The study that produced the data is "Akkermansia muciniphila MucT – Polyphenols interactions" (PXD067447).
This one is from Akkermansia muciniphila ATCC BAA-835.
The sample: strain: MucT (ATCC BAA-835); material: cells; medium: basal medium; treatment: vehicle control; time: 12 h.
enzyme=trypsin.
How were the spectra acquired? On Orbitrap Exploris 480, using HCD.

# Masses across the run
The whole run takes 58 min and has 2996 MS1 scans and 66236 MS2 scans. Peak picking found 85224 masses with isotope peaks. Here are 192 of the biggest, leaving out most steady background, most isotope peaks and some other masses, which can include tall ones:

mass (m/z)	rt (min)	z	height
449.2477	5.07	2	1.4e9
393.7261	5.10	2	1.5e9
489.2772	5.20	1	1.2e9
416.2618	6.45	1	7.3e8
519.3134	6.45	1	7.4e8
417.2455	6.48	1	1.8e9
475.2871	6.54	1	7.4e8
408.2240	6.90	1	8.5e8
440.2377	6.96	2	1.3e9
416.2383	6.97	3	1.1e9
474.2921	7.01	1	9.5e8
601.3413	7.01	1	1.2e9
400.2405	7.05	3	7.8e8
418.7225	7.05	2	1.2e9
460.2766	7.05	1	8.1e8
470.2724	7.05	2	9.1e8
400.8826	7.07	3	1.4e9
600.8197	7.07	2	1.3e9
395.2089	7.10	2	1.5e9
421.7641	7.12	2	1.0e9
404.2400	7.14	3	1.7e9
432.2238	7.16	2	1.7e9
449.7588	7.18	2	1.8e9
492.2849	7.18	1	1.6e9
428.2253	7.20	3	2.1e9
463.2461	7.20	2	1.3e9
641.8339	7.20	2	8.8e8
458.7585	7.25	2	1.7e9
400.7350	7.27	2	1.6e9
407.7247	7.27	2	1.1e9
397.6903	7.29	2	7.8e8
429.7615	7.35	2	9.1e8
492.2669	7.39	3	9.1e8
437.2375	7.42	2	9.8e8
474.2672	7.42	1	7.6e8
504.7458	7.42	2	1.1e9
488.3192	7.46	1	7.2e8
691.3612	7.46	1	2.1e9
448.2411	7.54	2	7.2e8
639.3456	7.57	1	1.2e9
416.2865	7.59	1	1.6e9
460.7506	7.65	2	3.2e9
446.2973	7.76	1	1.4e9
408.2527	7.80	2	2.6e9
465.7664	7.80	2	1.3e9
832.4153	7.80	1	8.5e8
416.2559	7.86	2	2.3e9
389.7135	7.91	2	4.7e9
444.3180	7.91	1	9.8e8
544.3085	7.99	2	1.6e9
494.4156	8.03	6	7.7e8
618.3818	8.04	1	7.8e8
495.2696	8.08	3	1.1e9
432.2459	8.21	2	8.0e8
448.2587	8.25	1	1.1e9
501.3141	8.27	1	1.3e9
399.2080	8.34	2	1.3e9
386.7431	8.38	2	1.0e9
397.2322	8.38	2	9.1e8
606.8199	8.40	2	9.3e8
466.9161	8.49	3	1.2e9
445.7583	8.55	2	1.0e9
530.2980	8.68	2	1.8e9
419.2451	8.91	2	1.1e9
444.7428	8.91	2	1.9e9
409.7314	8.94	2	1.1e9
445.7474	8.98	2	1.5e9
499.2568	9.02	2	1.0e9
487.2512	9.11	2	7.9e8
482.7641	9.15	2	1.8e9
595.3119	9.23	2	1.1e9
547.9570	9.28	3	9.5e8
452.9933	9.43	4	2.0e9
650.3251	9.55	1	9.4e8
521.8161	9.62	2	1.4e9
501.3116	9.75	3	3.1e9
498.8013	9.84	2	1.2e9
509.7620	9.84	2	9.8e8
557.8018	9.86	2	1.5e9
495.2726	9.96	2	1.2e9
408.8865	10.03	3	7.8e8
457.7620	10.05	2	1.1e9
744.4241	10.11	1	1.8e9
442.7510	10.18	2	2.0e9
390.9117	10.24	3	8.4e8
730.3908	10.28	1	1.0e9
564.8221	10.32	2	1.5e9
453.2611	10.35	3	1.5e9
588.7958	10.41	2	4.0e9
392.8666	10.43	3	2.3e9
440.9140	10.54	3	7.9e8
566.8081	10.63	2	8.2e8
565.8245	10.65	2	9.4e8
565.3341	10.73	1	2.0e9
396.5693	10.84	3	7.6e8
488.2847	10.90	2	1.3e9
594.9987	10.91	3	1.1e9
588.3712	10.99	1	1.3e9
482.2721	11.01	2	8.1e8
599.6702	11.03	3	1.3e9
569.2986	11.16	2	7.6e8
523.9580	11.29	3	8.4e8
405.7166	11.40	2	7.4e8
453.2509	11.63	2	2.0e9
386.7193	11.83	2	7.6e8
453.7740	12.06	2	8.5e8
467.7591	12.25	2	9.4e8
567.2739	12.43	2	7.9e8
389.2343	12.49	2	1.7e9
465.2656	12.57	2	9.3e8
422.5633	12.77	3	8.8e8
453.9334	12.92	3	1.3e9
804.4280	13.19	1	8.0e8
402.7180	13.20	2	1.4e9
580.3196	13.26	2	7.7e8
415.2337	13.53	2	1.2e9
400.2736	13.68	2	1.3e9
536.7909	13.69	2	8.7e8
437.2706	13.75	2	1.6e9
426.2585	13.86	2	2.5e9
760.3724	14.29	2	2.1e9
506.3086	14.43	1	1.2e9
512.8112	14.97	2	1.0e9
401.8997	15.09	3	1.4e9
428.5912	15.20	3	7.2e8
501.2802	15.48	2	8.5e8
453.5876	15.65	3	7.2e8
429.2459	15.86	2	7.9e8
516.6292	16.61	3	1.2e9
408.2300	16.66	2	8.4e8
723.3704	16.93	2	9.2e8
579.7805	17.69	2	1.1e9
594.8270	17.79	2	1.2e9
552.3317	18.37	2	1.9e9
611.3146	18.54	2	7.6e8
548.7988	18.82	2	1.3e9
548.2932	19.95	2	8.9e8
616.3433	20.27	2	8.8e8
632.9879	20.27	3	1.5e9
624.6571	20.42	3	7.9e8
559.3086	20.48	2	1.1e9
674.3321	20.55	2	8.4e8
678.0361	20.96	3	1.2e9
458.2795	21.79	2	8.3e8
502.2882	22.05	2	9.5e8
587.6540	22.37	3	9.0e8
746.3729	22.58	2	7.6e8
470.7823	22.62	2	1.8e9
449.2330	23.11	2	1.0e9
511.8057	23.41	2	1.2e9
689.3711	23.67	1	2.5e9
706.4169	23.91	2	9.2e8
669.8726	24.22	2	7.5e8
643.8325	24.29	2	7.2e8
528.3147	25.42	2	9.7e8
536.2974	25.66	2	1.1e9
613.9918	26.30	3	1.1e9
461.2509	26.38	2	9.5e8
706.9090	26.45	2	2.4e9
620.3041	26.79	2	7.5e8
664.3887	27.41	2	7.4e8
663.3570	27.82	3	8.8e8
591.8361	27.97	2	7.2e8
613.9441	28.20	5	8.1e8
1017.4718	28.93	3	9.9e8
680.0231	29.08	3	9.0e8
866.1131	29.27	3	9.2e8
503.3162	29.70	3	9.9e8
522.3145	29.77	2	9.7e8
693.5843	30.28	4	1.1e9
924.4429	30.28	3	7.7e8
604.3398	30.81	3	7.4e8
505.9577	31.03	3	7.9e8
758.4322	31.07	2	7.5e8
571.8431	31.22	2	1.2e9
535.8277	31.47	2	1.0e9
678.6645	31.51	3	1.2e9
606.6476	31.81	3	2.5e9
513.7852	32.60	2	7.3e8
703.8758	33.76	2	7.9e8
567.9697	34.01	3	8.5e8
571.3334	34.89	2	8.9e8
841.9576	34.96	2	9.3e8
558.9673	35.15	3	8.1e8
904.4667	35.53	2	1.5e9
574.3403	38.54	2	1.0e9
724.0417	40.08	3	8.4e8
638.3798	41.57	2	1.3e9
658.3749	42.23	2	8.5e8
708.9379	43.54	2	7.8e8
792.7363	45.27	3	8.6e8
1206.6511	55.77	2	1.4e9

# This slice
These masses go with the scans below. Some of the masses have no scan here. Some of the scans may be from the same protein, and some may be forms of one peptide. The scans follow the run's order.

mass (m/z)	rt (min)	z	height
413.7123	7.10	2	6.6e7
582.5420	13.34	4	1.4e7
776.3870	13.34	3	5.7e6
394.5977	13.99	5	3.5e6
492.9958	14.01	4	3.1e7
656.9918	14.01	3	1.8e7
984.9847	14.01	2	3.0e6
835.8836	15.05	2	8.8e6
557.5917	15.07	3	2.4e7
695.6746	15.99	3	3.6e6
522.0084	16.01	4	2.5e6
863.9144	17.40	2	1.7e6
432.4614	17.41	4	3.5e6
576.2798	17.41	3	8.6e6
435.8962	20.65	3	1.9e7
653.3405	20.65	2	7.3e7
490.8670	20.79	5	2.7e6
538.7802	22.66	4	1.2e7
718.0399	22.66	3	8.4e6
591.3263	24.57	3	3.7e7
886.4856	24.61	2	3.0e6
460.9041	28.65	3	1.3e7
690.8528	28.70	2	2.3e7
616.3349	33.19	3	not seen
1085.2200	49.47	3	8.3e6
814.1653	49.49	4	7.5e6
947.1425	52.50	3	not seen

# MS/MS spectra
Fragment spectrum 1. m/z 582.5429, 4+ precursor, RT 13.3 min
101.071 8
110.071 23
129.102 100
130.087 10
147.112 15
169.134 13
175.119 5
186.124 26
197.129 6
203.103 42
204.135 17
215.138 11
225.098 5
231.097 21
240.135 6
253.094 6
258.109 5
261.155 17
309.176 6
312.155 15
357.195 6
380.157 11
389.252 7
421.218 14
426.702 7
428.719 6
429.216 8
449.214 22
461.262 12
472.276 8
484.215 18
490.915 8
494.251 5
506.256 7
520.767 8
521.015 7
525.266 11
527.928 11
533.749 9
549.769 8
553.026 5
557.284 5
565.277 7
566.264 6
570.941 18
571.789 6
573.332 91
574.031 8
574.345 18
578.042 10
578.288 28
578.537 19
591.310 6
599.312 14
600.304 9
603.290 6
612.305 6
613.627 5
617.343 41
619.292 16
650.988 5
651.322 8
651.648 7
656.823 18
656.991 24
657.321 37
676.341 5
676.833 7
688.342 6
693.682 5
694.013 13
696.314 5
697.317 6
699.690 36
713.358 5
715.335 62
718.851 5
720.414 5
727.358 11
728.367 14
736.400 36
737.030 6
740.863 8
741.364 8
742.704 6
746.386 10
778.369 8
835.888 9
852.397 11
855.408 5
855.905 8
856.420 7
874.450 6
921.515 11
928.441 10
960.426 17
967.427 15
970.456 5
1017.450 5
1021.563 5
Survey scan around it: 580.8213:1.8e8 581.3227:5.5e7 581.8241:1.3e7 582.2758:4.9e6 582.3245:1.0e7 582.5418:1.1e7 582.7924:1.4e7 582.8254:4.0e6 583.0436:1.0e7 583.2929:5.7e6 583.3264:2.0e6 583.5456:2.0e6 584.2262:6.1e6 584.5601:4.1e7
Rank 1: TEKLGKDGWDVSHQEPMKNK
Assignment confidence: 0.99
Source protein: Non-specific serine/threonine protein kinase (Amuc_1769, B2UMN1)
What each peak is: y1 at 147.112 | y2 at 261.155 | y3 at 389.252 | y5 at 617.343 | y5++ at 309.176 | y6 at 746.386 | y7 at 874.450 | y8++ at 506.256 | y9++ at 549.769 | y10++ at 599.312 | y11++ at 656.823 | y13++ at 778.369 | y14++ at 835.888 | y16++ at 928.441 | y16+++ at 619.292 | y17+++ at 656.991 | y18+++ at 699.690 | y19+++ at 742.704 | y19++++ at 557.284 | b2 at 231.097 | b4 at 472.276 | b13++ at 727.358 | b14+++ at 527.928 | b15++ at 855.905 | b15+++ at 570.941 | b16+++ at 603.290 | y1-H2O at 129.102 | y1-NH3 at 130.087 | y6-H2O at 728.367 | y7-H2O++ at 428.719 | y7-NH3++ at 429.216 | y12-H2O++ at 740.863 | b13-NH3++ at 718.851 | a2 at 203.103 | p-H2O++++ at 578.042 | p-NH3++++ at 578.288 | int. PMK at 357.195 | Q immonium at 101.071 | H immonium at 110.071 | p-NH3++++ isotope at 578.537 | y17+++ isotope at 657.321 | y12-H2O++ isotope at 741.364
Probable second peptide in the scan: ELGKYPVTTR, charge 2, m/z 582.33; its peaks: y1 at 175.119 | y5 at 573.332 | b5 at 591.310 | y6 at 736.400 | y8 at 921.515

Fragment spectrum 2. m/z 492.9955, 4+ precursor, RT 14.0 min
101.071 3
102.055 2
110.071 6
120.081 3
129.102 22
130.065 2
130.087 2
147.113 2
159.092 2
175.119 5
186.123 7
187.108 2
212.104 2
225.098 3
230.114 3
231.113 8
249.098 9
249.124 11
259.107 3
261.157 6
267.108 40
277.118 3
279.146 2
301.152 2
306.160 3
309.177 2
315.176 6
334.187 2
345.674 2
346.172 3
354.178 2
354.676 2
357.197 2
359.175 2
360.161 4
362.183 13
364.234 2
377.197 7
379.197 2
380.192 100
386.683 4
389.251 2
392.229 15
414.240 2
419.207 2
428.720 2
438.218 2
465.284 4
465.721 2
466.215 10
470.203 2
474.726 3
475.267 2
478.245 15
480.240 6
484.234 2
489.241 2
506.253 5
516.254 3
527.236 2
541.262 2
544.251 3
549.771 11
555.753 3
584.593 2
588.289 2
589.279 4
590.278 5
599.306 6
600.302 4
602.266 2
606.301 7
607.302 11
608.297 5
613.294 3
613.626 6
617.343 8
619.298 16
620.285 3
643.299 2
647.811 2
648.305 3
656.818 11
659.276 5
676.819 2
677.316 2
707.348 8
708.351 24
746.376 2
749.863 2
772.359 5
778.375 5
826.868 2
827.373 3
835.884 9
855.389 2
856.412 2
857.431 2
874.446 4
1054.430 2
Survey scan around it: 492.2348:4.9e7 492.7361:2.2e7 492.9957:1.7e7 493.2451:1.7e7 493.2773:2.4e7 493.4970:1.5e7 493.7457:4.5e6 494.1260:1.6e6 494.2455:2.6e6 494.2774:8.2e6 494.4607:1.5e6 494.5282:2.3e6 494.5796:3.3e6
Compared with scan 1, this peptide measures about 358.19 Da lighter. Shared peaks include that scan's y7, y8++, y9++, y10++, y11++, y13++, y14++ and y16+++. Moved by the same mass, divided by the ion's charge: scan 1's b15++ to 676.819 (b12++ here).
Rank 1: LGKDGWDVSHQEPMKNK
Assignment confidence: 0.99
Source protein: Non-specific serine/threonine protein kinase (Amuc_1769, B2UMN1)
What each peak is: y1 at 147.113 | y2 at 261.157 | y3 at 389.251 | y5 at 617.343 | y5++ at 309.177 | y6 at 746.376 | y7 at 874.446 | y8++ at 506.253 | y9++ at 549.771 | y10++ at 599.306 | y11++ at 656.818 | y11+++ at 438.218 | y12++ at 749.863 | y13++ at 778.375 | y14++ at 835.884 | y16+++ at 619.298 | b4 at 414.240 | b7 at 772.359 | b7++ at 386.683 | b12++ at 676.819 | b16+++ at 608.297 | y1-H2O at 129.102 | y1-NH3 at 130.087 | y7-NH3 at 857.431 | y7-H2O++ at 428.720 | y9-NH3++ at 541.262 | y11-H2O++ at 647.811 | y11-NH3++ at 648.305 | y14-H2O++ at 826.868 | y14-NH3++ at 827.373 | int. GKD at 301.152 | int. PMK at 357.197 | Q immonium at 101.071 | E immonium at 102.055 | H immonium at 110.071 | W immonium at 159.092 | b12++ isotope at 677.316
Probable second peptide in the scan: EFTQTAMR, charge 2, m/z 492.23; its peaks: y1 at 175.119 | b2 at 277.118 | y2 at 306.160 | y3 at 377.197 | y4 at 478.245 | y5 at 606.301 | y6 at 707.348

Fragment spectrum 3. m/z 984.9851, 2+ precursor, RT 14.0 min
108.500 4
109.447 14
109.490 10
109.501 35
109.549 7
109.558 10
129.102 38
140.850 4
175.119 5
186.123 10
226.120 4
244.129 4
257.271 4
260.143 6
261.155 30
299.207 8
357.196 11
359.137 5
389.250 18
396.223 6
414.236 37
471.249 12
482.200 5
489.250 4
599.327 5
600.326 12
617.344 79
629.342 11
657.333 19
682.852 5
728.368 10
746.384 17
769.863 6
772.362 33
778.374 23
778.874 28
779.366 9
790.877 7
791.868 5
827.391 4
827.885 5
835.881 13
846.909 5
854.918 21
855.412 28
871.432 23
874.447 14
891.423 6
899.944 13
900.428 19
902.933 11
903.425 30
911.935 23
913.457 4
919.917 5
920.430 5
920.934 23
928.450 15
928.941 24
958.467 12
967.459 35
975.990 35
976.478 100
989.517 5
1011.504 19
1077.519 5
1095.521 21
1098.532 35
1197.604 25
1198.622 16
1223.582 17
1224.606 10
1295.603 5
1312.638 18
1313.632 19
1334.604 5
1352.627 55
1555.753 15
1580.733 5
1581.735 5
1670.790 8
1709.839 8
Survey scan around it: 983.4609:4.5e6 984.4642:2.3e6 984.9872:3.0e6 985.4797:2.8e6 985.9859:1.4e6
The same neutral mass as scan 2, in a different charge state and at about the same time. The peaks in common include that scan's b7, y2, y3, y5, y6, y7, y13++ and y14++.
Rank 1: LGKDGWDVSHQEPMKNK
Assignment confidence: 0.99
Source protein: Non-specific serine/threonine protein kinase (Amuc_1769, B2UMN1)
What each peak is: y2 at 261.155 | y3 at 389.250 | y5 at 617.344 | y6 at 746.384 | y7 at 874.447 | y8 at 1011.504 | y9 at 1098.532 | y10 at 1197.604 | y11 at 1312.638 | y13 at 1555.753 | y13++ at 778.374 | y14 at 1670.790 | y14++ at 835.881 | y15++ at 899.944 | y16++ at 928.450 | b3 at 299.207 | b4 at 414.236 | b5 at 471.249 | b6 at 657.333 | b7 at 772.362 | b8 at 871.432 | b9 at 958.467 | b10 at 1095.521 | b11 at 1223.582 | b12 at 1352.627 | b14 at 1580.733 | b14++ at 790.877 | b15++ at 854.918 | b16++ at 911.935 | y1-H2O at 129.102 | y2-NH3 at 244.129 | y5-NH3 at 600.326 | y6-H2O at 728.368 | y11-NH3 at 1295.603 | y13-NH3++ at 769.863 | y15-NH3++ at 891.423 | y16-NH3++ at 919.917 | b4-H2O at 396.223 | b10-H2O at 1077.519 | b12-H2O at 1334.604 | b16-H2O++ at 902.933 | b16-NH3++ at 903.425 | a6 at 629.342 | p-H2O++ at 975.990 | p-NH3++ at 976.478 | int. GK at 186.123 | int. MK at 260.143 | int. PMK at 357.196 | int. DGW at 359.137 | int. SHQE at 482.200 | y13++ isotope at 778.874 | b15++ isotope at 855.412 | y11 isotope at 1313.632 | b14 isotope at 1581.735

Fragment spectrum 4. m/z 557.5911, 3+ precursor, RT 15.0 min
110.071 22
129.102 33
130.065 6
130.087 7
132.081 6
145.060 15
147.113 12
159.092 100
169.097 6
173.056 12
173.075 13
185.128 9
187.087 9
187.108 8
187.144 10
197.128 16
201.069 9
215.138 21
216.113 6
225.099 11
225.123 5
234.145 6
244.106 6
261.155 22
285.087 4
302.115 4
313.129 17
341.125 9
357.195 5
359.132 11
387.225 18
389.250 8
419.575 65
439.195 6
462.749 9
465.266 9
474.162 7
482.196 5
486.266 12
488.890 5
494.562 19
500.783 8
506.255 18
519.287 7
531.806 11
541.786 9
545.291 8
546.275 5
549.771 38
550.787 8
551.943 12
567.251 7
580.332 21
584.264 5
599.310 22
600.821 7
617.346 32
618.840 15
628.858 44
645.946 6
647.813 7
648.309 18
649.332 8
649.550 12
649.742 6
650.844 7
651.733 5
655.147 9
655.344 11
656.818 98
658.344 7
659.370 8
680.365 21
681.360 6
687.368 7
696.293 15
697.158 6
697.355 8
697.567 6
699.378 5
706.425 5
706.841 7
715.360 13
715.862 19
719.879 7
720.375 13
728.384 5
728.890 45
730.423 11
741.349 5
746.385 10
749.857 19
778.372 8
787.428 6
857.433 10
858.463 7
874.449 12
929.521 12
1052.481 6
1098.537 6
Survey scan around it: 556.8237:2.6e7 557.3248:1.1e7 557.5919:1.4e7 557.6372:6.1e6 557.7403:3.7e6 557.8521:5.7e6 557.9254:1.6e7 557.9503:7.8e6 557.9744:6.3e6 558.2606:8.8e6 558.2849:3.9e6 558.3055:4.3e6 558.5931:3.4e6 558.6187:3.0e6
Compared with scan 2, the neutral mass is about 298.20 Da lighter. Shared peaks include that scan's y6, y7, y8++, y9++, y10++, y11++, y12++ and y13++. Shifted by that mass: scan 2's b7 to 474.162 (b4 here).
Rank 1: DGWDVSHQEPMKNK
Assignment confidence: 0.99
Source protein: Non-specific serine/threonine protein kinase (Amuc_1769, B2UMN1)
What each peak is: y1 at 147.113 | y2 at 261.155 | y3 at 389.250 | y5 at 617.346 | y6 at 746.385 | y7 at 874.449 | y8++ at 506.255 | y9 at 1098.537 | y9++ at 549.771 | y10++ at 599.310 | y11++ at 656.818 | y12++ at 749.857 | y13++ at 778.372 | b2 at 173.056 | b3 at 359.132 | b4 at 474.162 | y1-H2O at 129.102 | y1-NH3 at 130.087 | y11-H2O++ at 647.813 | y11-NH3++ at 648.309 | y12-NH3++ at 741.349 | b3-H2O at 341.125 | a2 at 145.060 | int. PMK at 357.195 | int. DVSH at 439.195 | int. SHQE at 482.196 | H immonium at 110.071 | W immonium at 159.092

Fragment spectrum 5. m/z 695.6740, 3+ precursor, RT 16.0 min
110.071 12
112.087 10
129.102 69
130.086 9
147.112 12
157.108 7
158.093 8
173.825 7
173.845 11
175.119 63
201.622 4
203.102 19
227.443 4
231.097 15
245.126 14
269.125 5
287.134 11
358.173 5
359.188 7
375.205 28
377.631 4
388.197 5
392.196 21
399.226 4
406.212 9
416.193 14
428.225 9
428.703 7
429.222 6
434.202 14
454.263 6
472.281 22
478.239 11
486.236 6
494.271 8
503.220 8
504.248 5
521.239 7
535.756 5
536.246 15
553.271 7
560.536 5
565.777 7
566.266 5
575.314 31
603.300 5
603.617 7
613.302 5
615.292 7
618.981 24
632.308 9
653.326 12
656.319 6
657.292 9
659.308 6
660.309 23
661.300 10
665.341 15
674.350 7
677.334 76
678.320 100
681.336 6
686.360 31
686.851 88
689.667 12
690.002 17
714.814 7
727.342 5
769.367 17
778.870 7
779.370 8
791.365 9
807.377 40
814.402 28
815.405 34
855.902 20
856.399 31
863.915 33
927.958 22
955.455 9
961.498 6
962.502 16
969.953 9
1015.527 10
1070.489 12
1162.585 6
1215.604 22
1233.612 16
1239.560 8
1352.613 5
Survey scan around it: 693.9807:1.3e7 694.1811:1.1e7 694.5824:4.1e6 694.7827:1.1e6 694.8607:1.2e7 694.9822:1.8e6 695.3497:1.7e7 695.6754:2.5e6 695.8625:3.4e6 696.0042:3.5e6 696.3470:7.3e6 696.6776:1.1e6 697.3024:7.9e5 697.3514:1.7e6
Relative to scan 1, this peptide measures about 242.14 Da lighter. Recurring here: scan 1's b2, b4, b15++ and y1. Shifted by that mass, divided by the ion's charge: scan 1's y5 to 375.205 (y3 here), y6 to 504.248 (y4 here), y7 to 632.308 (y5 here), y9++ to 428.703 (y7++ here), y10++ to 478.239 (y8++ here).
Rank 1: TEKLGKDGWDVSHQEPMK
Assignment confidence: 0.99
Source protein: Non-specific serine/threonine protein kinase (Amuc_1769, B2UMN1)
What each peak is: y1 at 147.112 | y3 at 375.205 | y4 at 504.248 | y5 at 632.308 | y6 at 769.367 | y7 at 856.399 | y7++ at 428.703 | y8 at 955.455 | y8++ at 478.239 | y9 at 1070.489 | y9++ at 535.756 | y11++ at 657.292 | y12++ at 714.814 | y13++ at 778.870 | y14++ at 807.377 | y15++ at 863.915 | y16++ at 927.958 | y16+++ at 618.981 | b2 at 231.097 | b3 at 359.188 | b4 at 472.281 | b9 at 1015.527 | b10++ at 565.777 | b15++ at 855.902 | b17++ at 969.953 | y1-H2O at 129.102 | y1-NH3 at 130.086 | y3-NH3 at 358.173 | y4-H2O at 486.236 | y5-NH3 at 615.292 | y10-NH3 at 1239.560 | b4-H2O at 454.263 | b8-H2O++ at 406.212 | a2 at 203.102 | p-H2O+++ at 689.667 | p-NH3+++ at 690.002 | H immonium at 110.071 | y13++ isotope at 779.370

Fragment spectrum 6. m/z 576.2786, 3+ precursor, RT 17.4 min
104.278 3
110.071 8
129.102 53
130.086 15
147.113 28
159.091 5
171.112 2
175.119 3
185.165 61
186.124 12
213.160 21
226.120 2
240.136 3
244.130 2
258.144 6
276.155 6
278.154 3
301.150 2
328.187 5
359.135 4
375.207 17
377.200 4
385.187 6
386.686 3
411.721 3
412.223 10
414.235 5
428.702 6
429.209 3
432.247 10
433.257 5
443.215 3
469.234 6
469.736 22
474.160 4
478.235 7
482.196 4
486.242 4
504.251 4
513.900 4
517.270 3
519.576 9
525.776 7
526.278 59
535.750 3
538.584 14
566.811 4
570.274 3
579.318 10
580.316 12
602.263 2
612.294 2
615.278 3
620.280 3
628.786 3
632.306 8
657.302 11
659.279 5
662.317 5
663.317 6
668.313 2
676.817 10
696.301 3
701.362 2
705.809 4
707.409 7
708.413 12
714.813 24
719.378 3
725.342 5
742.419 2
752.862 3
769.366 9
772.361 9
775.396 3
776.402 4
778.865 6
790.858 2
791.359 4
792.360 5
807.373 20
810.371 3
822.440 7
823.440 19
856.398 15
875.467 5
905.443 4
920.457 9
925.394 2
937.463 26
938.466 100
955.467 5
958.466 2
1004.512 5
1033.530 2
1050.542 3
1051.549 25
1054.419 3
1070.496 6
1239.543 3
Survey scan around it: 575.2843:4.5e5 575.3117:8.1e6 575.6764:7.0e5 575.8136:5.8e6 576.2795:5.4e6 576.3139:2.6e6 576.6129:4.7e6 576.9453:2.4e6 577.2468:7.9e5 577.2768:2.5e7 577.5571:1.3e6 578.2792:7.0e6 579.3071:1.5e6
Relative to scan 2, this peptide measures about 242.14 Da lighter. Recurring here: that scan's b4, b7, b7++, b12++ and y1. Moved by the same mass, divided by the ion's charge: that scan's y5 to 375.207 (y3 here), y7 to 632.306 (y5 here), y8++ to 385.187 (y6++ here), y9++ to 428.702 (y7++ here), y10++ to 478.235 (y8++ here).
Rank 1: LGKDGWDVSHQEPMK
Assignment confidence: 0.99
Source protein: Non-specific serine/threonine protein kinase (Amuc_1769, B2UMN1)
What each peak is: y1 at 147.113 | y2 at 278.154 | y3 at 375.207 | y4 at 504.251 | y5 at 632.306 | y6 at 769.366 | y6++ at 385.187 | y7 at 856.398 | y7++ at 428.702 | y8 at 955.467 | y8++ at 478.235 | y9 at 1070.496 | y9++ at 535.750 | y10++ at 628.786 | y11++ at 657.302 | y12++ at 714.813 | y13++ at 778.865 | y13+++ at 519.576 | y14++ at 807.373 | y14+++ at 538.584 | b2 at 171.112 | b4 at 414.235 | b7 at 772.361 | b7++ at 386.686 | b9 at 958.466 | b11++ at 612.294 | b12++ at 676.817 | b13++ at 725.342 | b14++ at 790.858 | y1-H2O at 129.102 | y1-NH3 at 130.086 | y4-H2O at 486.242 | y5-NH3 at 615.278 | y8-H2O at 937.463 | y8-H2O++ at 469.234 | y10-NH3 at 1239.543 | y10-NH3++ at 620.280 | y12-H2O++ at 705.809 | p-H2O+++ at 570.274 | int. GKD at 301.150 | int. DGW at 359.135 | int. DGWD at 474.160 | int. SHQE at 482.196 | H immonium at 110.071 | W immonium at 159.091 | b14++ isotope at 791.359
Probable second peptide in the scan: VLDDKFGVEK, charge 2, m/z 575.31; its peaks: b2 at 213.160 | y2 at 276.155 | b3 at 328.187 | y4 at 432.247 | b4 at 443.215 | y5 at 579.318 | y6 at 707.409 | b7 at 775.396 | y7 at 822.440 | y9 at 1050.542

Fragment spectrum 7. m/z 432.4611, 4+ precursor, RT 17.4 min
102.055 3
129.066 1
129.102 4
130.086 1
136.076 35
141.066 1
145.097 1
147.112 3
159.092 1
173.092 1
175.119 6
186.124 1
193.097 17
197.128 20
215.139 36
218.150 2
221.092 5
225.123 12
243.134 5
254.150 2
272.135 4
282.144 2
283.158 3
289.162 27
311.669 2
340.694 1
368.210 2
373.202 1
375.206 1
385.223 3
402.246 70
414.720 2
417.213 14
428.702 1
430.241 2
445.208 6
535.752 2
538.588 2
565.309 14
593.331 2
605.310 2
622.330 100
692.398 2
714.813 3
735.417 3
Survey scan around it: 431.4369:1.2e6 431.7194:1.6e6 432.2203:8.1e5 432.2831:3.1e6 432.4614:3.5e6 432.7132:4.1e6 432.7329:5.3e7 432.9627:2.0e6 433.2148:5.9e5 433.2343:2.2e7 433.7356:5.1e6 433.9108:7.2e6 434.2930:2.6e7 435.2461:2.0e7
Same neutral mass as scan 6, in a different charge state and at about the same time. Recurring here: scan 6's y1, y3, y7++, y9++, y12++ and y14+++.
Rank 1: LGKDGWDVSHQEPMK
Assignment confidence: 0.90
Source protein: Non-specific serine/threonine protein kinase (Amuc_1769, B2UMN1)
What each peak is: y1 at 147.112 | y3 at 375.206 | y7++ at 428.702 | y9++ at 535.752 | y12++ at 714.813 | y14+++ at 538.588 | y1-H2O at 129.102 | y1-NH3 at 130.086 | E immonium at 102.055 | W immonium at 159.092
Probable second peptide in the scan: ELGYINR, charge 2, m/z 432.73; its peaks: y1 at 175.119 | b2 at 243.134 | y2 at 289.162 | y3 at 402.246 | y4 at 565.309 | y5 at 622.330 | y6 at 735.417

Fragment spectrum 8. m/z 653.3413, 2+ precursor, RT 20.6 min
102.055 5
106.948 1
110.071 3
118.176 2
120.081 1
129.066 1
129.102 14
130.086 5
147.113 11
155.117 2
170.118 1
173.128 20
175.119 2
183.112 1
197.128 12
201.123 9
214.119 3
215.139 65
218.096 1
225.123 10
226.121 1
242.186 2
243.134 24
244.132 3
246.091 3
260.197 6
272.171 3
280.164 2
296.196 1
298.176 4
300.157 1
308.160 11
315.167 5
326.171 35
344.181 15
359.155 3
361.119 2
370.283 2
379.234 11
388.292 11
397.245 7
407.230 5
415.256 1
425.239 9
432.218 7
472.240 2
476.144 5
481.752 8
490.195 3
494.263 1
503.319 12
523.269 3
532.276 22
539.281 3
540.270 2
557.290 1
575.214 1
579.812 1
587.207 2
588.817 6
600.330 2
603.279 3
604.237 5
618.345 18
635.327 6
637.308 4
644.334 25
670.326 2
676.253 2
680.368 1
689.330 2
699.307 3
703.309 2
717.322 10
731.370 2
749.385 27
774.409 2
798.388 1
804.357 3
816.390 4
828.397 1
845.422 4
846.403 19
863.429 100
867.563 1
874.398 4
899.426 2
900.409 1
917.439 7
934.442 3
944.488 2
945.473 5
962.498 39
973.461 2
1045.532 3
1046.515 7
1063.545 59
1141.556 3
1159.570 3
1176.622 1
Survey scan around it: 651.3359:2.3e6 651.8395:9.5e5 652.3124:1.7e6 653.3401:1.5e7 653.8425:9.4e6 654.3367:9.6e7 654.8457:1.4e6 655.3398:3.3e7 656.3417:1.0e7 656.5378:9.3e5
Rank 1: ELTVNMDDKLK
Assignment confidence: 0.99
Source protein: Non-specific serine/threonine protein kinase (Amuc_1769, B2UMN1)
What each peak is: y1 at 147.113 | y2 at 260.197 | y3 at 388.292 | y4 at 503.319 | y5 at 618.345 | y6 at 749.385 | y7 at 863.429 | y7++ at 432.218 | y8 at 962.498 | y8++ at 481.752 | y9 at 1063.545 | y9++ at 532.276 | y10 at 1176.622 | y10++ at 588.817 | b2 at 243.134 | b3 at 344.181 | b5 at 557.290 | b10 at 1159.570 | y1-H2O at 129.102 | y1-NH3 at 130.086 | y2-H2O at 242.186 | y3-H2O at 370.283 | y5-H2O at 600.330 | y6-H2O at 731.370 | y7-H2O at 845.422 | y7-NH3 at 846.403 | y8-H2O at 944.488 | y8-NH3 at 945.473 | y9-H2O at 1045.532 | y9-NH3 at 1046.515 | y9-H2O++ at 523.269 | y10-H2O++ at 579.812 | b2-H2O at 225.123 | b3-H2O at 326.171 | b4-H2O at 425.239 | b5-H2O at 539.281 | b5-NH3 at 540.270 | b6-H2O at 670.326 | b10-H2O at 1141.556 | a1 at 102.055 | a2 at 215.139 | p-H2O++ at 644.334 | int. TV-CO at 173.128 | int. TV-H2O at 183.112 | int. TV at 201.123 | int. VN at 214.119 | int. NM-CO at 218.096 | int. NM at 246.091 | int. TVN at 315.167 | int. DDK at 359.155 | int. NMD at 361.119 | int. DDKL at 472.240 | int. NMDD at 476.144 | int. MDDK at 490.195

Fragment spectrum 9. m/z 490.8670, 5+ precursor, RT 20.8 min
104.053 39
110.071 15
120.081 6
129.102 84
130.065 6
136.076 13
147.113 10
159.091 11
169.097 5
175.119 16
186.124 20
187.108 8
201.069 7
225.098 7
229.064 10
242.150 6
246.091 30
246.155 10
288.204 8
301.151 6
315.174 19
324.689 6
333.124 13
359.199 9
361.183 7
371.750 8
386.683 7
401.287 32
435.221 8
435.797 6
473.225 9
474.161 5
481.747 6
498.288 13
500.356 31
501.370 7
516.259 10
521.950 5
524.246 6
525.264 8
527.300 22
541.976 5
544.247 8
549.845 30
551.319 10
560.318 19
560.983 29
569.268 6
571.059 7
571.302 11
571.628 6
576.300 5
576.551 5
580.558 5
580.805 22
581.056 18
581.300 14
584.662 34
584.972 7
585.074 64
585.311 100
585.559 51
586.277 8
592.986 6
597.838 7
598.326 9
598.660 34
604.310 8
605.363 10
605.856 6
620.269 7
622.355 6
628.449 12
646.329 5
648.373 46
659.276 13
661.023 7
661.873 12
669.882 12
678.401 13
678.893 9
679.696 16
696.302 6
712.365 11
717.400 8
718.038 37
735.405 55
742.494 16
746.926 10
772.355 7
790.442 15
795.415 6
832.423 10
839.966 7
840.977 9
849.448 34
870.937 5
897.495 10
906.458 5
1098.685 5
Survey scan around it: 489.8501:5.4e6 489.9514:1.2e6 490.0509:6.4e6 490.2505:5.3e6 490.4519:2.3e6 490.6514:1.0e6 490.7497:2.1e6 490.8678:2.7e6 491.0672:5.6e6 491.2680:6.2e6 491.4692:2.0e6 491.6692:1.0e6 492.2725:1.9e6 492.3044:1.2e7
Compared with scan 3, this peptide measures about 481.34 Da heavier. Recurring here: that scan's b7. Moved by the same mass: that scan's y2 to 742.494 (y6 here), y5 to 1098.685 (y9 here).
Rank 1: LGKDGWDVSHQEPMKNKVLLR
Assignment confidence: 0.99
Source protein: Non-specific serine/threonine protein kinase (Amuc_1769, B2UMN1)
What each peak is: y1 at 175.119 | y2 at 288.204 | y3 at 401.287 | y4 at 500.356 | y5 at 628.449 | y6 at 742.494 | y6++ at 371.750 | y7++ at 435.797 | y9 at 1098.685 | y9++ at 549.845 | y11++ at 678.401 | y12++ at 746.926 | y12+++ at 498.288 | y13++ at 790.442 | y13+++ at 527.300 | y14++ at 839.966 | y14+++ at 560.318 | y15++ at 897.495 | y15+++ at 598.660 | y17+++ at 679.696 | y18+++ at 718.038 | b7 at 772.355 | b7++ at 386.683 | y10-H2O++ at 605.363 | y10-NH3++ at 605.856 | y11-NH3++ at 669.882 | int. GKD at 301.151 | int. DGWD at 474.161 | M immonium at 104.053 | H immonium at 110.071 | W immonium at 159.091
Probable second peptide in the scan: MNSPASFVK, charge 2, m/z 490.75; its peaks: y1 at 147.113 | b2 at 246.091 | b3 at 333.124 | y5 at 551.319 | y6 at 648.373 | y7 at 735.405 | y8 at 849.448

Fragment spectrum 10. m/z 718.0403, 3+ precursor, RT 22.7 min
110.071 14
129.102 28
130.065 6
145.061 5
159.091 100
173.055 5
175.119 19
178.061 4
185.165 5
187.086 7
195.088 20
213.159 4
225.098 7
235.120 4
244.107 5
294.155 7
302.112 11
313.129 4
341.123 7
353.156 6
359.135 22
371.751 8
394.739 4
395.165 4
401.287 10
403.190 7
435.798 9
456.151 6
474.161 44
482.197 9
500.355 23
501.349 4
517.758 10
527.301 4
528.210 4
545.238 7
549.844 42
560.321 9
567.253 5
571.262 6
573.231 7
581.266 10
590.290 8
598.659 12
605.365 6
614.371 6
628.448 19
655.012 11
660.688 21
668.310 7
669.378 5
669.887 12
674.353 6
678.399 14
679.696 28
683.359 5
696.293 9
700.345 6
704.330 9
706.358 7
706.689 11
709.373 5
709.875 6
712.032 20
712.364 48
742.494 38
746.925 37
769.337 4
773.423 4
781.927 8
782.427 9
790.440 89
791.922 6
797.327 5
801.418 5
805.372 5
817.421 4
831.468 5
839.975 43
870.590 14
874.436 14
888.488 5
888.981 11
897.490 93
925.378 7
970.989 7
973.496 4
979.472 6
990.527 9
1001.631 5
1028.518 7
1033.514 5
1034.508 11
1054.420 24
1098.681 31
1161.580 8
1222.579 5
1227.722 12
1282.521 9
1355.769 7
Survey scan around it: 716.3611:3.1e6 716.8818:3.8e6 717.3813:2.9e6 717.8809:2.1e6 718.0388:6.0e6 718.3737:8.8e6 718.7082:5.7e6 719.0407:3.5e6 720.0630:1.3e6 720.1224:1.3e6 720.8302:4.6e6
Against scan 9, the neutral mass is about 298.20 Da lighter. Shared peaks include that scan's y9++, y11++, y12++, y13++, y14++, y15++, y15+++ and y17+++. Moved by the same mass: that scan's b7 to 474.161 (b4 here).
Rank 1: DGWDVSHQEPMKNKVLLR
Assignment confidence: 0.99
Source protein: Non-specific serine/threonine protein kinase (Amuc_1769, B2UMN1)
What each peak is: y1 at 175.119 | y3 at 401.287 | y4 at 500.355 | y5 at 628.448 | y6 at 742.494 | y6++ at 371.751 | y7 at 870.590 | y7++ at 435.798 | y8 at 1001.631 | y9 at 1098.681 | y9++ at 549.844 | y10 at 1227.722 | y10++ at 614.371 | y11++ at 678.399 | y12++ at 746.925 | y13++ at 790.440 | y14++ at 839.975 | y15++ at 897.490 | y15+++ at 598.659 | y16++ at 990.527 | y16+++ at 660.688 | y17+++ at 679.696 | b2 at 173.055 | b3 at 359.135 | b4 at 474.161 | b5 at 573.231 | b7 at 797.327 | b8 at 925.378 | b9 at 1054.420 | b11 at 1282.521 | y10-H2O++ at 605.365 | y11-NH3++ at 669.887 | y13-NH3++ at 781.927 | y14-NH3++ at 831.468 | y15-H2O++ at 888.488 | y15-NH3++ at 888.981 | b3-H2O at 341.123 | b4-H2O at 456.151 | a2 at 145.061 | a5 at 545.238 | p-H2O+++ at 712.032 | p-NH3+++ at 712.364 | int. VL-CO at 185.165 | int. VL at 213.159 | int. SH at 225.098 | int. GW at 244.107 | int. WD at 302.112 | int. SHQ at 353.156 | int. HQE at 395.165 | int. SHQE at 482.197 | H immonium at 110.071 | W immonium at 159.091 | y13-NH3++ isotope at 782.427
Probable second peptide in the scan: GHVNYPHWSTVGLNGGGGGTGK, charge 3, m/z 718.02; its peaks: b2 at 195.088 | b3 at 294.155 | b5 at 571.262 | y8 at 590.290 | y9 at 704.330 | b7 at 805.372 | y10 at 817.421 | y11 at 874.436 | y14 at 1161.580

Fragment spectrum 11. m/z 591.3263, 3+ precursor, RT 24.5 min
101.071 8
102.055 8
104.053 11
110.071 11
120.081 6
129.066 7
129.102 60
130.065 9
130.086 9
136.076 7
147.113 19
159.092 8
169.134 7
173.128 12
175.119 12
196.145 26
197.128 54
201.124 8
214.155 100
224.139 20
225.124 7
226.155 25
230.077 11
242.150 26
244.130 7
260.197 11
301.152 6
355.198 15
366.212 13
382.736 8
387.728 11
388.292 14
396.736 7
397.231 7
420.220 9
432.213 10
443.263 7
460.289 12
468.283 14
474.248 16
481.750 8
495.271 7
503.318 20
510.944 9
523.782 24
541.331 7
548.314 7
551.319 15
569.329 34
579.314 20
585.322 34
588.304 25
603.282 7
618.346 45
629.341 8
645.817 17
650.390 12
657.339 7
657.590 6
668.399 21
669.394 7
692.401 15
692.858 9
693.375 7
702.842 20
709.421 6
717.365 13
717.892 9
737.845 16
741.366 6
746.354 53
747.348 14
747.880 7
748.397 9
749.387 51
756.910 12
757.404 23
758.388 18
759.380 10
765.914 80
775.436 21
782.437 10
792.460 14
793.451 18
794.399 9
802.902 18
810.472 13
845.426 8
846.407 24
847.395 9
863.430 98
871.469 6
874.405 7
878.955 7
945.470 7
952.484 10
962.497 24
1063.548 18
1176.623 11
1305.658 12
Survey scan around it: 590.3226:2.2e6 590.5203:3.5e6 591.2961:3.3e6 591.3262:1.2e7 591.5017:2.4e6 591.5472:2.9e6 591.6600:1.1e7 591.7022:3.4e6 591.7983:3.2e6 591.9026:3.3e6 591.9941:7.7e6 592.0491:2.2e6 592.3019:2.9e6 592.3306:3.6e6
Against scan 8, the neutral mass is about 466.29 Da heavier. The peaks in common include scan 8's y4, y5, y6, y7, y8, y8++, y9 and y10. Shifted by that mass: scan 8's b2 to 709.421 (b6 here), b3 to 810.472 (b7 here).
Rank 1: QLPKELTVNMDDKLK
Assignment confidence: 0.99
Source protein: Non-specific serine/threonine protein kinase (Amuc_1769, B2UMN1)
What each peak is: y1 at 147.113 | y2 at 260.197 | y3 at 388.292 | y4 at 503.318 | y5 at 618.346 | y6 at 749.387 | y7 at 863.430 | y8 at 962.497 | y8++ at 481.750 | y9 at 1063.548 | y10 at 1176.623 | y13++ at 765.914 | y13+++ at 510.944 | b2 at 242.150 | b6 at 709.421 | b7 at 810.472 | y1-H2O at 129.102 | y1-NH3 at 130.086 | y7-H2O at 845.426 | y7-NH3 at 846.407 | y8-NH3 at 945.470 | y13-H2O++ at 756.910 | y13-NH3++ at 757.404 | b2-H2O at 224.139 | b2-NH3 at 225.124 | b5-NH3 at 579.314 | b6-NH3 at 692.401 | b7-H2O at 792.460 | b7-NH3 at 793.451 | b7-H2O++ at 396.736 | b13-H2O++ at 747.880 | a1 at 101.071 | a2 at 214.155 | p-H2O+++ at 585.322 | int. TV-CO at 173.128 | int. TV at 201.124 | int. PK at 226.155 | int. DK at 244.130 | int. PKE at 355.198 | int. LPKE at 468.283 | int. PKELT at 569.329 | int. PKELTV at 668.399 | E immonium at 102.055 | M immonium at 104.053
Probable second peptide in the scan: SKVQWEISNDEVTDRDTALR, charge 4, m/z 591.30; its peaks: y1 at 175.119 | b4 at 443.263 | y4 at 460.289 | b5 at 629.341 | b6 at 758.388 | b7 at 871.469

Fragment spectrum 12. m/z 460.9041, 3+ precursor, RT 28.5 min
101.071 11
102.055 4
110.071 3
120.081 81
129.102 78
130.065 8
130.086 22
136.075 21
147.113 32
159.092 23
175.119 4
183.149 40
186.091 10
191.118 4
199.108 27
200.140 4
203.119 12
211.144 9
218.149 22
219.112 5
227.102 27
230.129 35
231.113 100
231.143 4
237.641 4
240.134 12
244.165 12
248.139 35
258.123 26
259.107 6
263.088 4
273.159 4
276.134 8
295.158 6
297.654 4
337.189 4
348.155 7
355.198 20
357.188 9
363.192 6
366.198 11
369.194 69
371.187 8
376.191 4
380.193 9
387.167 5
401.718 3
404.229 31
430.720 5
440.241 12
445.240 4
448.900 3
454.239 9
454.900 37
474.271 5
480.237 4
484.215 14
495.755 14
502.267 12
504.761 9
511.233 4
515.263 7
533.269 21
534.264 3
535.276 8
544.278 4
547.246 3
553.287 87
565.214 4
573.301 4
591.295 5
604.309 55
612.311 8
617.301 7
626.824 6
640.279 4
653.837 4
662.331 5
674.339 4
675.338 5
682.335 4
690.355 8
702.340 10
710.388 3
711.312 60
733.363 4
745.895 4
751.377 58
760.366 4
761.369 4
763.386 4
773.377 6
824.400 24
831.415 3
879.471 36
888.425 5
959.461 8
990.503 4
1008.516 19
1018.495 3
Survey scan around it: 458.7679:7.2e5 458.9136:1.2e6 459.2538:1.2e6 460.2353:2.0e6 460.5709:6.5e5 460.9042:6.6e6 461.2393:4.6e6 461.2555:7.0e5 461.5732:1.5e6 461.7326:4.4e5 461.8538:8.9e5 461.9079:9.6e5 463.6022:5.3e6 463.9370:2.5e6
Rank 1: QFPEKFAEWAK
Assignment confidence: 0.99
Source protein: Non-specific serine/threonine protein kinase (Amuc_1769, B2UMN1)
What each peak is: y1 at 147.113 | y2 at 218.149 | y3 at 404.229 | y4 at 533.269 | y5 at 604.309 | y6 at 751.377 | y6++ at 376.191 | y7 at 879.471 | y7++ at 440.241 | y8 at 1008.516 | y8++ at 504.761 | y9++ at 553.287 | y9+++ at 369.194 | y10++ at 626.824 | b2 at 276.134 | y1-H2O at 129.102 | y1-NH3 at 130.086 | y2-H2O at 200.140 | y4-H2O at 515.263 | y6-H2O at 733.363 | y8-H2O at 990.503 | y8-H2O++ at 495.755 | y9-H2O++ at 544.278 | b2-H2O at 258.123 | b2-NH3 at 259.107 | b4-H2O at 484.215 | b5-H2O at 612.311 | b6-NH3 at 760.366 | b6-H2O++ at 380.193 | b8-H2O at 959.461 | b8-H2O++ at 480.237 | a1 at 101.071 | a2 at 248.139 | p-H2O+++ at 454.900 | int. FA-CO at 191.118 | int. PE-CO at 199.108 | int. FA at 219.112 | int. PE at 227.102 | int. PEK-H2O at 337.189 | int. FAE at 348.155 | int. PEK at 355.198 | int. AEW at 387.167 | int. FPEK at 502.267 | int. PEKFA at 573.301 | E immonium at 102.055 | F immonium at 120.081 | W immonium at 159.092

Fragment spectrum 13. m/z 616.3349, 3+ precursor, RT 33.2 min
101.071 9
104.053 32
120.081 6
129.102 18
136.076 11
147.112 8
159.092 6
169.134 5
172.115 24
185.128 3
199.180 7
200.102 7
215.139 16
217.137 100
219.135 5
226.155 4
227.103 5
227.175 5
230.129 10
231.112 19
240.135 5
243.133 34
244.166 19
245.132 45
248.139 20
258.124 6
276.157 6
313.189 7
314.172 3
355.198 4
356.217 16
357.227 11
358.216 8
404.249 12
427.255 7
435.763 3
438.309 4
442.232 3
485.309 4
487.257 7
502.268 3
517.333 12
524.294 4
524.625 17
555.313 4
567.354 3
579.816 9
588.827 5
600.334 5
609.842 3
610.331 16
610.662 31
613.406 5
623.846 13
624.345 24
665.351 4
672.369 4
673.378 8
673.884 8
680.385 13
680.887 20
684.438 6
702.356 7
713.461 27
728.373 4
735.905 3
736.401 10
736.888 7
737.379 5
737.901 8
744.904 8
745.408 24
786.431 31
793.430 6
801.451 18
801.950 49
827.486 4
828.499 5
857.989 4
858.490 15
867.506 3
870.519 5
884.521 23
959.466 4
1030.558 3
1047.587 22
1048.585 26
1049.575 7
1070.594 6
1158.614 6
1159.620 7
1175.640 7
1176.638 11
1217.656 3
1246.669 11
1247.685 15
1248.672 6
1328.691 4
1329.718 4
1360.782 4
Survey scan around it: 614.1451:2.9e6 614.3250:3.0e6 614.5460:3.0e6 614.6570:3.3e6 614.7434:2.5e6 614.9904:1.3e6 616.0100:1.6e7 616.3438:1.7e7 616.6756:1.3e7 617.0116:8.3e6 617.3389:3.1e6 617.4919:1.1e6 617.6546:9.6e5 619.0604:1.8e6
Compared with scan 12, this peptide measures about 466.29 Da heavier. Recurring here: scan 12's y1. Shifted by that mass, divided by the ion's charge: that scan's y2 to 684.438 (y6 here), y3 to 870.519 (y7 here), y5 to 1070.594 (y9 here), y6 to 1217.656 (y10 here), y7++ to 673.378 (y11++ here).
Rank 1: QFPEKFAEWAKQLPK
Assignment confidence: 0.99
Source protein: Non-specific serine/threonine protein kinase (Amuc_1769, B2UMN1)
What each peak is: y1 at 147.112 | y2 at 244.166 | y4 at 485.309 | y5 at 613.406 | y6 at 684.438 | y7 at 870.519 | y7++ at 435.763 | y9 at 1070.594 | y10 at 1217.656 | y11++ at 673.378 | y12++ at 737.901 | y13++ at 786.431 | y13+++ at 524.625 | y1-H2O at 129.102 | y2-H2O at 226.155 | y7-NH3++ at 427.255 | y10-H2O++ at 600.334 | b2-H2O at 258.124 | b8-H2O at 959.466 | a1 at 101.071 | a2 at 248.139 | p-H2O+++ at 610.331 | p-NH3+++ at 610.662 | F immonium at 120.081 | W immonium at 159.092 | y11++ isotope at 673.884

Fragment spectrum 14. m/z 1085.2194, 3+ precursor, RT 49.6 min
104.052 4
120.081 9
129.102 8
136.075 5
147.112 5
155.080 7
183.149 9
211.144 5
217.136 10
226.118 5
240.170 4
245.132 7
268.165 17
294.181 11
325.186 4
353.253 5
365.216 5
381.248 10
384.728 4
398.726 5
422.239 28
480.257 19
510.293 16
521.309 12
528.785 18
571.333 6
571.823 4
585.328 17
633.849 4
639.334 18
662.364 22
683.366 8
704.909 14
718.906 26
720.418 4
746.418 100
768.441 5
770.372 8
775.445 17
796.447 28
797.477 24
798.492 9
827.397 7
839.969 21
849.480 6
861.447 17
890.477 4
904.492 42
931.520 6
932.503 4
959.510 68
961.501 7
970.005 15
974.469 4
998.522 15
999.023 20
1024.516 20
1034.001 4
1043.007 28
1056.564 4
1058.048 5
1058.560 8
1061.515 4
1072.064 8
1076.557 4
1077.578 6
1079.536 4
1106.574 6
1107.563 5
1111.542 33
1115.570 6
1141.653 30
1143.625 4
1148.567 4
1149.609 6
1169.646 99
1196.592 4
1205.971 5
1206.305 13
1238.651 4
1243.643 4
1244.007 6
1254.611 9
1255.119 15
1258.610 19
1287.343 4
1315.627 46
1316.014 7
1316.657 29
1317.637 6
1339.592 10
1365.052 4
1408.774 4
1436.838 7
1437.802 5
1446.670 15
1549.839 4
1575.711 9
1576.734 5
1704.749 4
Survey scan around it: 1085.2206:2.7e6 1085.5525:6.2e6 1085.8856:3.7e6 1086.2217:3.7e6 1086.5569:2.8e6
Rank 1: FIREHLYPIPGLLEEMGFSYDPQVGAFK
Assignment confidence: 0.99
Source protein: Non-specific serine/threonine protein kinase (Amuc_1769, B2UMN1)
What each peak is: y1 at 147.112 | y2 at 294.181 | y3 at 365.216 | y4 at 422.239 | y5 at 521.309 | y6++ at 325.186 | y7 at 746.418 | y8 at 861.447 | y9 at 1024.516 | y10 at 1111.542 | y11 at 1258.610 | y12 at 1315.627 | y13 at 1446.670 | y14 at 1575.711 | y15 at 1704.749 | y19++ at 1043.007 | b5 at 683.366 | b6 at 796.447 | b6++ at 398.726 | b7 at 959.510 | b7++ at 480.257 | b8 at 1056.564 | b8++ at 528.785 | b9 at 1169.646 | b9++ at 585.328 | b10++ at 633.849 | b11++ at 662.364 | b12++ at 718.906 | b13++ at 775.445 | b14++ at 839.969 | b15++ at 904.492 | b16++ at 970.005 | b17++ at 998.522 | b18++ at 1072.064 | b19++ at 1115.570 | b21++ at 1254.611 | y1-H2O at 129.102 | y19-H2O++ at 1034.001 | b16-NH3++ at 961.501 | b19-H2O++ at 1106.574 | a7 at 931.520 | a9 at 1141.653 | p-NH3+++ at 1079.536 | int. PG at 155.080 | int. PI-CO at 183.149 | int. PI at 211.144 | int. PQ at 226.118 | int. IPG at 268.165 | int. IPGL at 381.248 | int. PGLLE at 510.293 | int. PGLLEE at 639.334 | M immonium at 104.052 | F immonium at 120.081 | Y immonium at 136.075 | b17++ isotope at 999.023 | b21++ isotope at 1255.119

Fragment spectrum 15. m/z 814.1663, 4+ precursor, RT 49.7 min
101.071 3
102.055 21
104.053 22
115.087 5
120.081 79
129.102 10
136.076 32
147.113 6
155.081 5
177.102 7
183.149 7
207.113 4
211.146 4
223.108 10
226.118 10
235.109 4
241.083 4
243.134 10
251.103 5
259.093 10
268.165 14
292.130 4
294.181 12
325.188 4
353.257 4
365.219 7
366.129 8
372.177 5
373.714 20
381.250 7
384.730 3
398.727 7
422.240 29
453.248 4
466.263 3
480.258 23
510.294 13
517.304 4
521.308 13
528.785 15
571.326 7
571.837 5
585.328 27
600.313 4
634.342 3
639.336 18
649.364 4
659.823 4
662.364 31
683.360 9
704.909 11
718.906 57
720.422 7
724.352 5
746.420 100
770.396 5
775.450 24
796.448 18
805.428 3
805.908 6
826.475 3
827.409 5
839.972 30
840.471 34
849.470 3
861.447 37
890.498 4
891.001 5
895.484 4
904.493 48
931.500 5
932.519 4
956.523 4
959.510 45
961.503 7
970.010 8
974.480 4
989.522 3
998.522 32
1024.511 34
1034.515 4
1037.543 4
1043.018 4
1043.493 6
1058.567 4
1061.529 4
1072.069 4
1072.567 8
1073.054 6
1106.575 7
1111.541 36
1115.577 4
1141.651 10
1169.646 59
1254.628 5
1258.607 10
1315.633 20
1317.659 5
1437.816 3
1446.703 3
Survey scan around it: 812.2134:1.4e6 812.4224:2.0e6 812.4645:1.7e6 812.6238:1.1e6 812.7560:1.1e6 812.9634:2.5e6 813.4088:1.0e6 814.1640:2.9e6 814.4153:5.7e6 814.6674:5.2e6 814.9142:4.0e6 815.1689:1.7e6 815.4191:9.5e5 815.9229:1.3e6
Same neutral mass as scan 14, in a different charge state and at about the same time. Recurring here: scan 14's y5, y6++, y7, y8, y9, y10, y11 and y12.
Rank 1: FIREHLYPIPGLLEEMGFSYDPQVGAFK
Assignment confidence: 0.99
Source protein: Non-specific serine/threonine protein kinase (Amuc_1769, B2UMN1)
What each peak is: y1 at 147.113 | y2 at 294.181 | y3 at 365.219 | y4 at 422.240 | y5 at 521.308 | y6 at 649.364 | y6++ at 325.188 | y7 at 746.420 | y7++ at 373.714 | y8 at 861.447 | y9 at 1024.511 | y10 at 1111.541 | y11 at 1258.607 | y12 at 1315.633 | b5 at 683.360 | b6 at 796.448 | b6++ at 398.727 | b7 at 959.510 | b7++ at 480.258 | b8++ at 528.785 | b9 at 1169.646 | b9++ at 585.328 | b11++ at 662.364 | b12++ at 718.906 | b13++ at 775.450 | b13+++ at 517.304 | b14++ at 839.972 | b15++ at 904.493 | b16++ at 970.010 | b17++ at 998.522 | b19++ at 1115.577 | b21++ at 1254.628 | y1-H2O at 129.102 | b15-H2O++ at 895.484 | b16-NH3++ at 961.503 | b17-H2O++ at 989.522 | b19-H2O++ at 1106.575 | a9 at 1141.651 | int. PG at 155.081 | int. PI-CO at 183.149 | int. FS-CO at 207.113 | int. PI at 211.146 | int. SY-CO at 223.108 | int. PQ at 226.118 | int. FS at 235.109 | int. EE-H2O at 241.083 | int. LE at 243.134 | int. SY at 251.103 | int. EE at 259.093 | int. IPG at 268.165 | int. GFS at 292.130 | int. SYD at 366.129 | int. LEE at 372.177 | int. IPGL at 381.250 | int. PQVGA at 453.248 | int. PGLLE at 510.294 | int. PQVGAF at 600.313 | int. PGLLEE at 639.336 | Q immonium at 101.071 | E immonium at 102.055 | M immonium at 104.053 | F immonium at 120.081 | Y immonium at 136.076 | b14++ isotope at 840.471

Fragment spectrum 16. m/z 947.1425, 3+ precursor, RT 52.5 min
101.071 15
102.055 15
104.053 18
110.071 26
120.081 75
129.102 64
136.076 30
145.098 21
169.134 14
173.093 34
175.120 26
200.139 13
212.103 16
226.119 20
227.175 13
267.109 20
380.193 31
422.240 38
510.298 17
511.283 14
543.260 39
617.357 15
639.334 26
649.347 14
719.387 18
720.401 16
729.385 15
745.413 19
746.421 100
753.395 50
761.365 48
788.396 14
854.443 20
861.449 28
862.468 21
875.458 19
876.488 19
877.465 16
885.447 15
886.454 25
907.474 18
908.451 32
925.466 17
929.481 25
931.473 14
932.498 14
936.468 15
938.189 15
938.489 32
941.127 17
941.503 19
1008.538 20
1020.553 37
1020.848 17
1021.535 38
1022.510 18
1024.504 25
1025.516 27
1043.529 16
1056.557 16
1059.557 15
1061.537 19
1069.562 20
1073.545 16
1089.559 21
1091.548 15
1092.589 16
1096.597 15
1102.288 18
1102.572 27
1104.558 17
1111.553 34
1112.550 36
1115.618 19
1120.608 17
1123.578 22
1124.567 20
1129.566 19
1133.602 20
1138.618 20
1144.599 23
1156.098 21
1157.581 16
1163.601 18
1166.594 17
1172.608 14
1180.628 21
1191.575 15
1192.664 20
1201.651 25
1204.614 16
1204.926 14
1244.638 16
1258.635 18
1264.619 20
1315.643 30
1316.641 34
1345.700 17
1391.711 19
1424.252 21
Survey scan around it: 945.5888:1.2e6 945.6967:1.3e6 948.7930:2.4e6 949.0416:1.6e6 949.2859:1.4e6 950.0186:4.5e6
Rank 1: EHLYPIPGLLEEMGFSYDPQVGAFK isolated at M+2
Assignment confidence: 0.99
Source protein: Non-specific serine/threonine protein kinase (Amuc_1769, B2UMN1)
What each peak is: y4 at 422.240 | y7 at 746.421 | y8 at 861.449 | y9 at 1024.504 | y10 at 1111.553 | y11 at 1258.635 | y12 at 1315.643 | b2 at 267.109 | b3 at 380.193 | b4 at 543.260 | b6 at 753.395 | b8 at 907.474 | b9 at 1020.553 | b12 at 1391.711 | y1-H2O at 129.102 | y7-NH3 at 729.385 | b10-H2O at 1115.618 | a1 at 102.055 | int. PGLLEE at 639.334 | Q immonium at 101.071 | M immonium at 104.053 | H immonium at 110.071 | F immonium at 120.081 | Y immonium at 136.076 | y9 isotope at 1025.516 | y10 isotope at 1112.550 | y12 isotope at 1316.641

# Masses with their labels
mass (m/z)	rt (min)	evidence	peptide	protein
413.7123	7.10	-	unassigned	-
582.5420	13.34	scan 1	TEKLGKDGWDVSHQEPMKNK	Non-specific serine/threonine protein kinase (B2UMN1)
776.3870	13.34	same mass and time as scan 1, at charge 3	TEKLGKDGWDVSHQEPMKNK	Non-specific serine/threonine protein kinase (B2UMN1)
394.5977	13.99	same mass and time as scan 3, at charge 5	LGKDGWDVSHQEPMKNK	Non-specific serine/threonine protein kinase (B2UMN1)
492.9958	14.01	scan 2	LGKDGWDVSHQEPMKNK	Non-specific serine/threonine protein kinase (B2UMN1)
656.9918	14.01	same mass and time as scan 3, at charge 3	LGKDGWDVSHQEPMKNK	Non-specific serine/threonine protein kinase (B2UMN1)
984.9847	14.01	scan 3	LGKDGWDVSHQEPMKNK	Non-specific serine/threonine protein kinase (B2UMN1)
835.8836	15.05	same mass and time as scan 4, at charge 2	DGWDVSHQEPMKNK	Non-specific serine/threonine protein kinase (B2UMN1)
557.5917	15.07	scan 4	DGWDVSHQEPMKNK	Non-specific serine/threonine protein kinase (B2UMN1)
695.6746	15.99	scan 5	TEKLGKDGWDVSHQEPMK	Non-specific serine/threonine protein kinase (B2UMN1)
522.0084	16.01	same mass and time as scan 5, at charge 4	TEKLGKDGWDVSHQEPMK	Non-specific serine/threonine protein kinase (B2UMN1)
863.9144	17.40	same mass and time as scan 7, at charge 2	LGKDGWDVSHQEPMK	Non-specific serine/threonine protein kinase (B2UMN1)
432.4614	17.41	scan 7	LGKDGWDVSHQEPMK	Non-specific serine/threonine protein kinase (B2UMN1)
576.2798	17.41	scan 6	LGKDGWDVSHQEPMK	Non-specific serine/threonine protein kinase (B2UMN1)
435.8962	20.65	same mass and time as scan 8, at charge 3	ELTVNMDDKLK	Non-specific serine/threonine protein kinase (B2UMN1)
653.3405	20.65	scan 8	ELTVNMDDKLK	Non-specific serine/threonine protein kinase (B2UMN1)
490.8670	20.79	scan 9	LGKDGWDVSHQEPMKNKVLLR	Non-specific serine/threonine protein kinase (B2UMN1)
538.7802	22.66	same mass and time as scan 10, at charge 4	DGWDVSHQEPMKNKVLLR	Non-specific serine/threonine protein kinase (B2UMN1)
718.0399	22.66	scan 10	DGWDVSHQEPMKNKVLLR	Non-specific serine/threonine protein kinase (B2UMN1)
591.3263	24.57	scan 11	QLPKELTVNMDDKLK	Non-specific serine/threonine protein kinase (B2UMN1)
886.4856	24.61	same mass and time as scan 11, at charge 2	QLPKELTVNMDDKLK	Non-specific serine/threonine protein kinase (B2UMN1)
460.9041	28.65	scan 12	QFPEKFAEWAK	Non-specific serine/threonine protein kinase (B2UMN1)
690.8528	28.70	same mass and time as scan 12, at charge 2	QFPEKFAEWAK	Non-specific serine/threonine protein kinase (B2UMN1)
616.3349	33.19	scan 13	QFPEKFAEWAKQLPK	Non-specific serine/threonine protein kinase (B2UMN1)
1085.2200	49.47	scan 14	FIREHLYPIPGLLEEMGFSYDPQVGAFK	Non-specific serine/threonine protein kinase (B2UMN1)
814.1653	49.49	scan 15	FIREHLYPIPGLLEEMGFSYDPQVGAFK	Non-specific serine/threonine protein kinase (B2UMN1)
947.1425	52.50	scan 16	EHLYPIPGLLEEMGFSYDPQVGAFK isolated at M+2	Non-specific serine/threonine protein kinase (B2UMN1)

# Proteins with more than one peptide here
- Scans 1, 2, 3, 4, 5, 6, 7, 8, 9, 10, 11, 12, 13, 14, 15 and 16: 13 peptides of Non-specific serine/threonine protein kinase (Amuc_1769, B2UMN1). These scans cover residues 482-533 and 539-564 of its 1171 residues.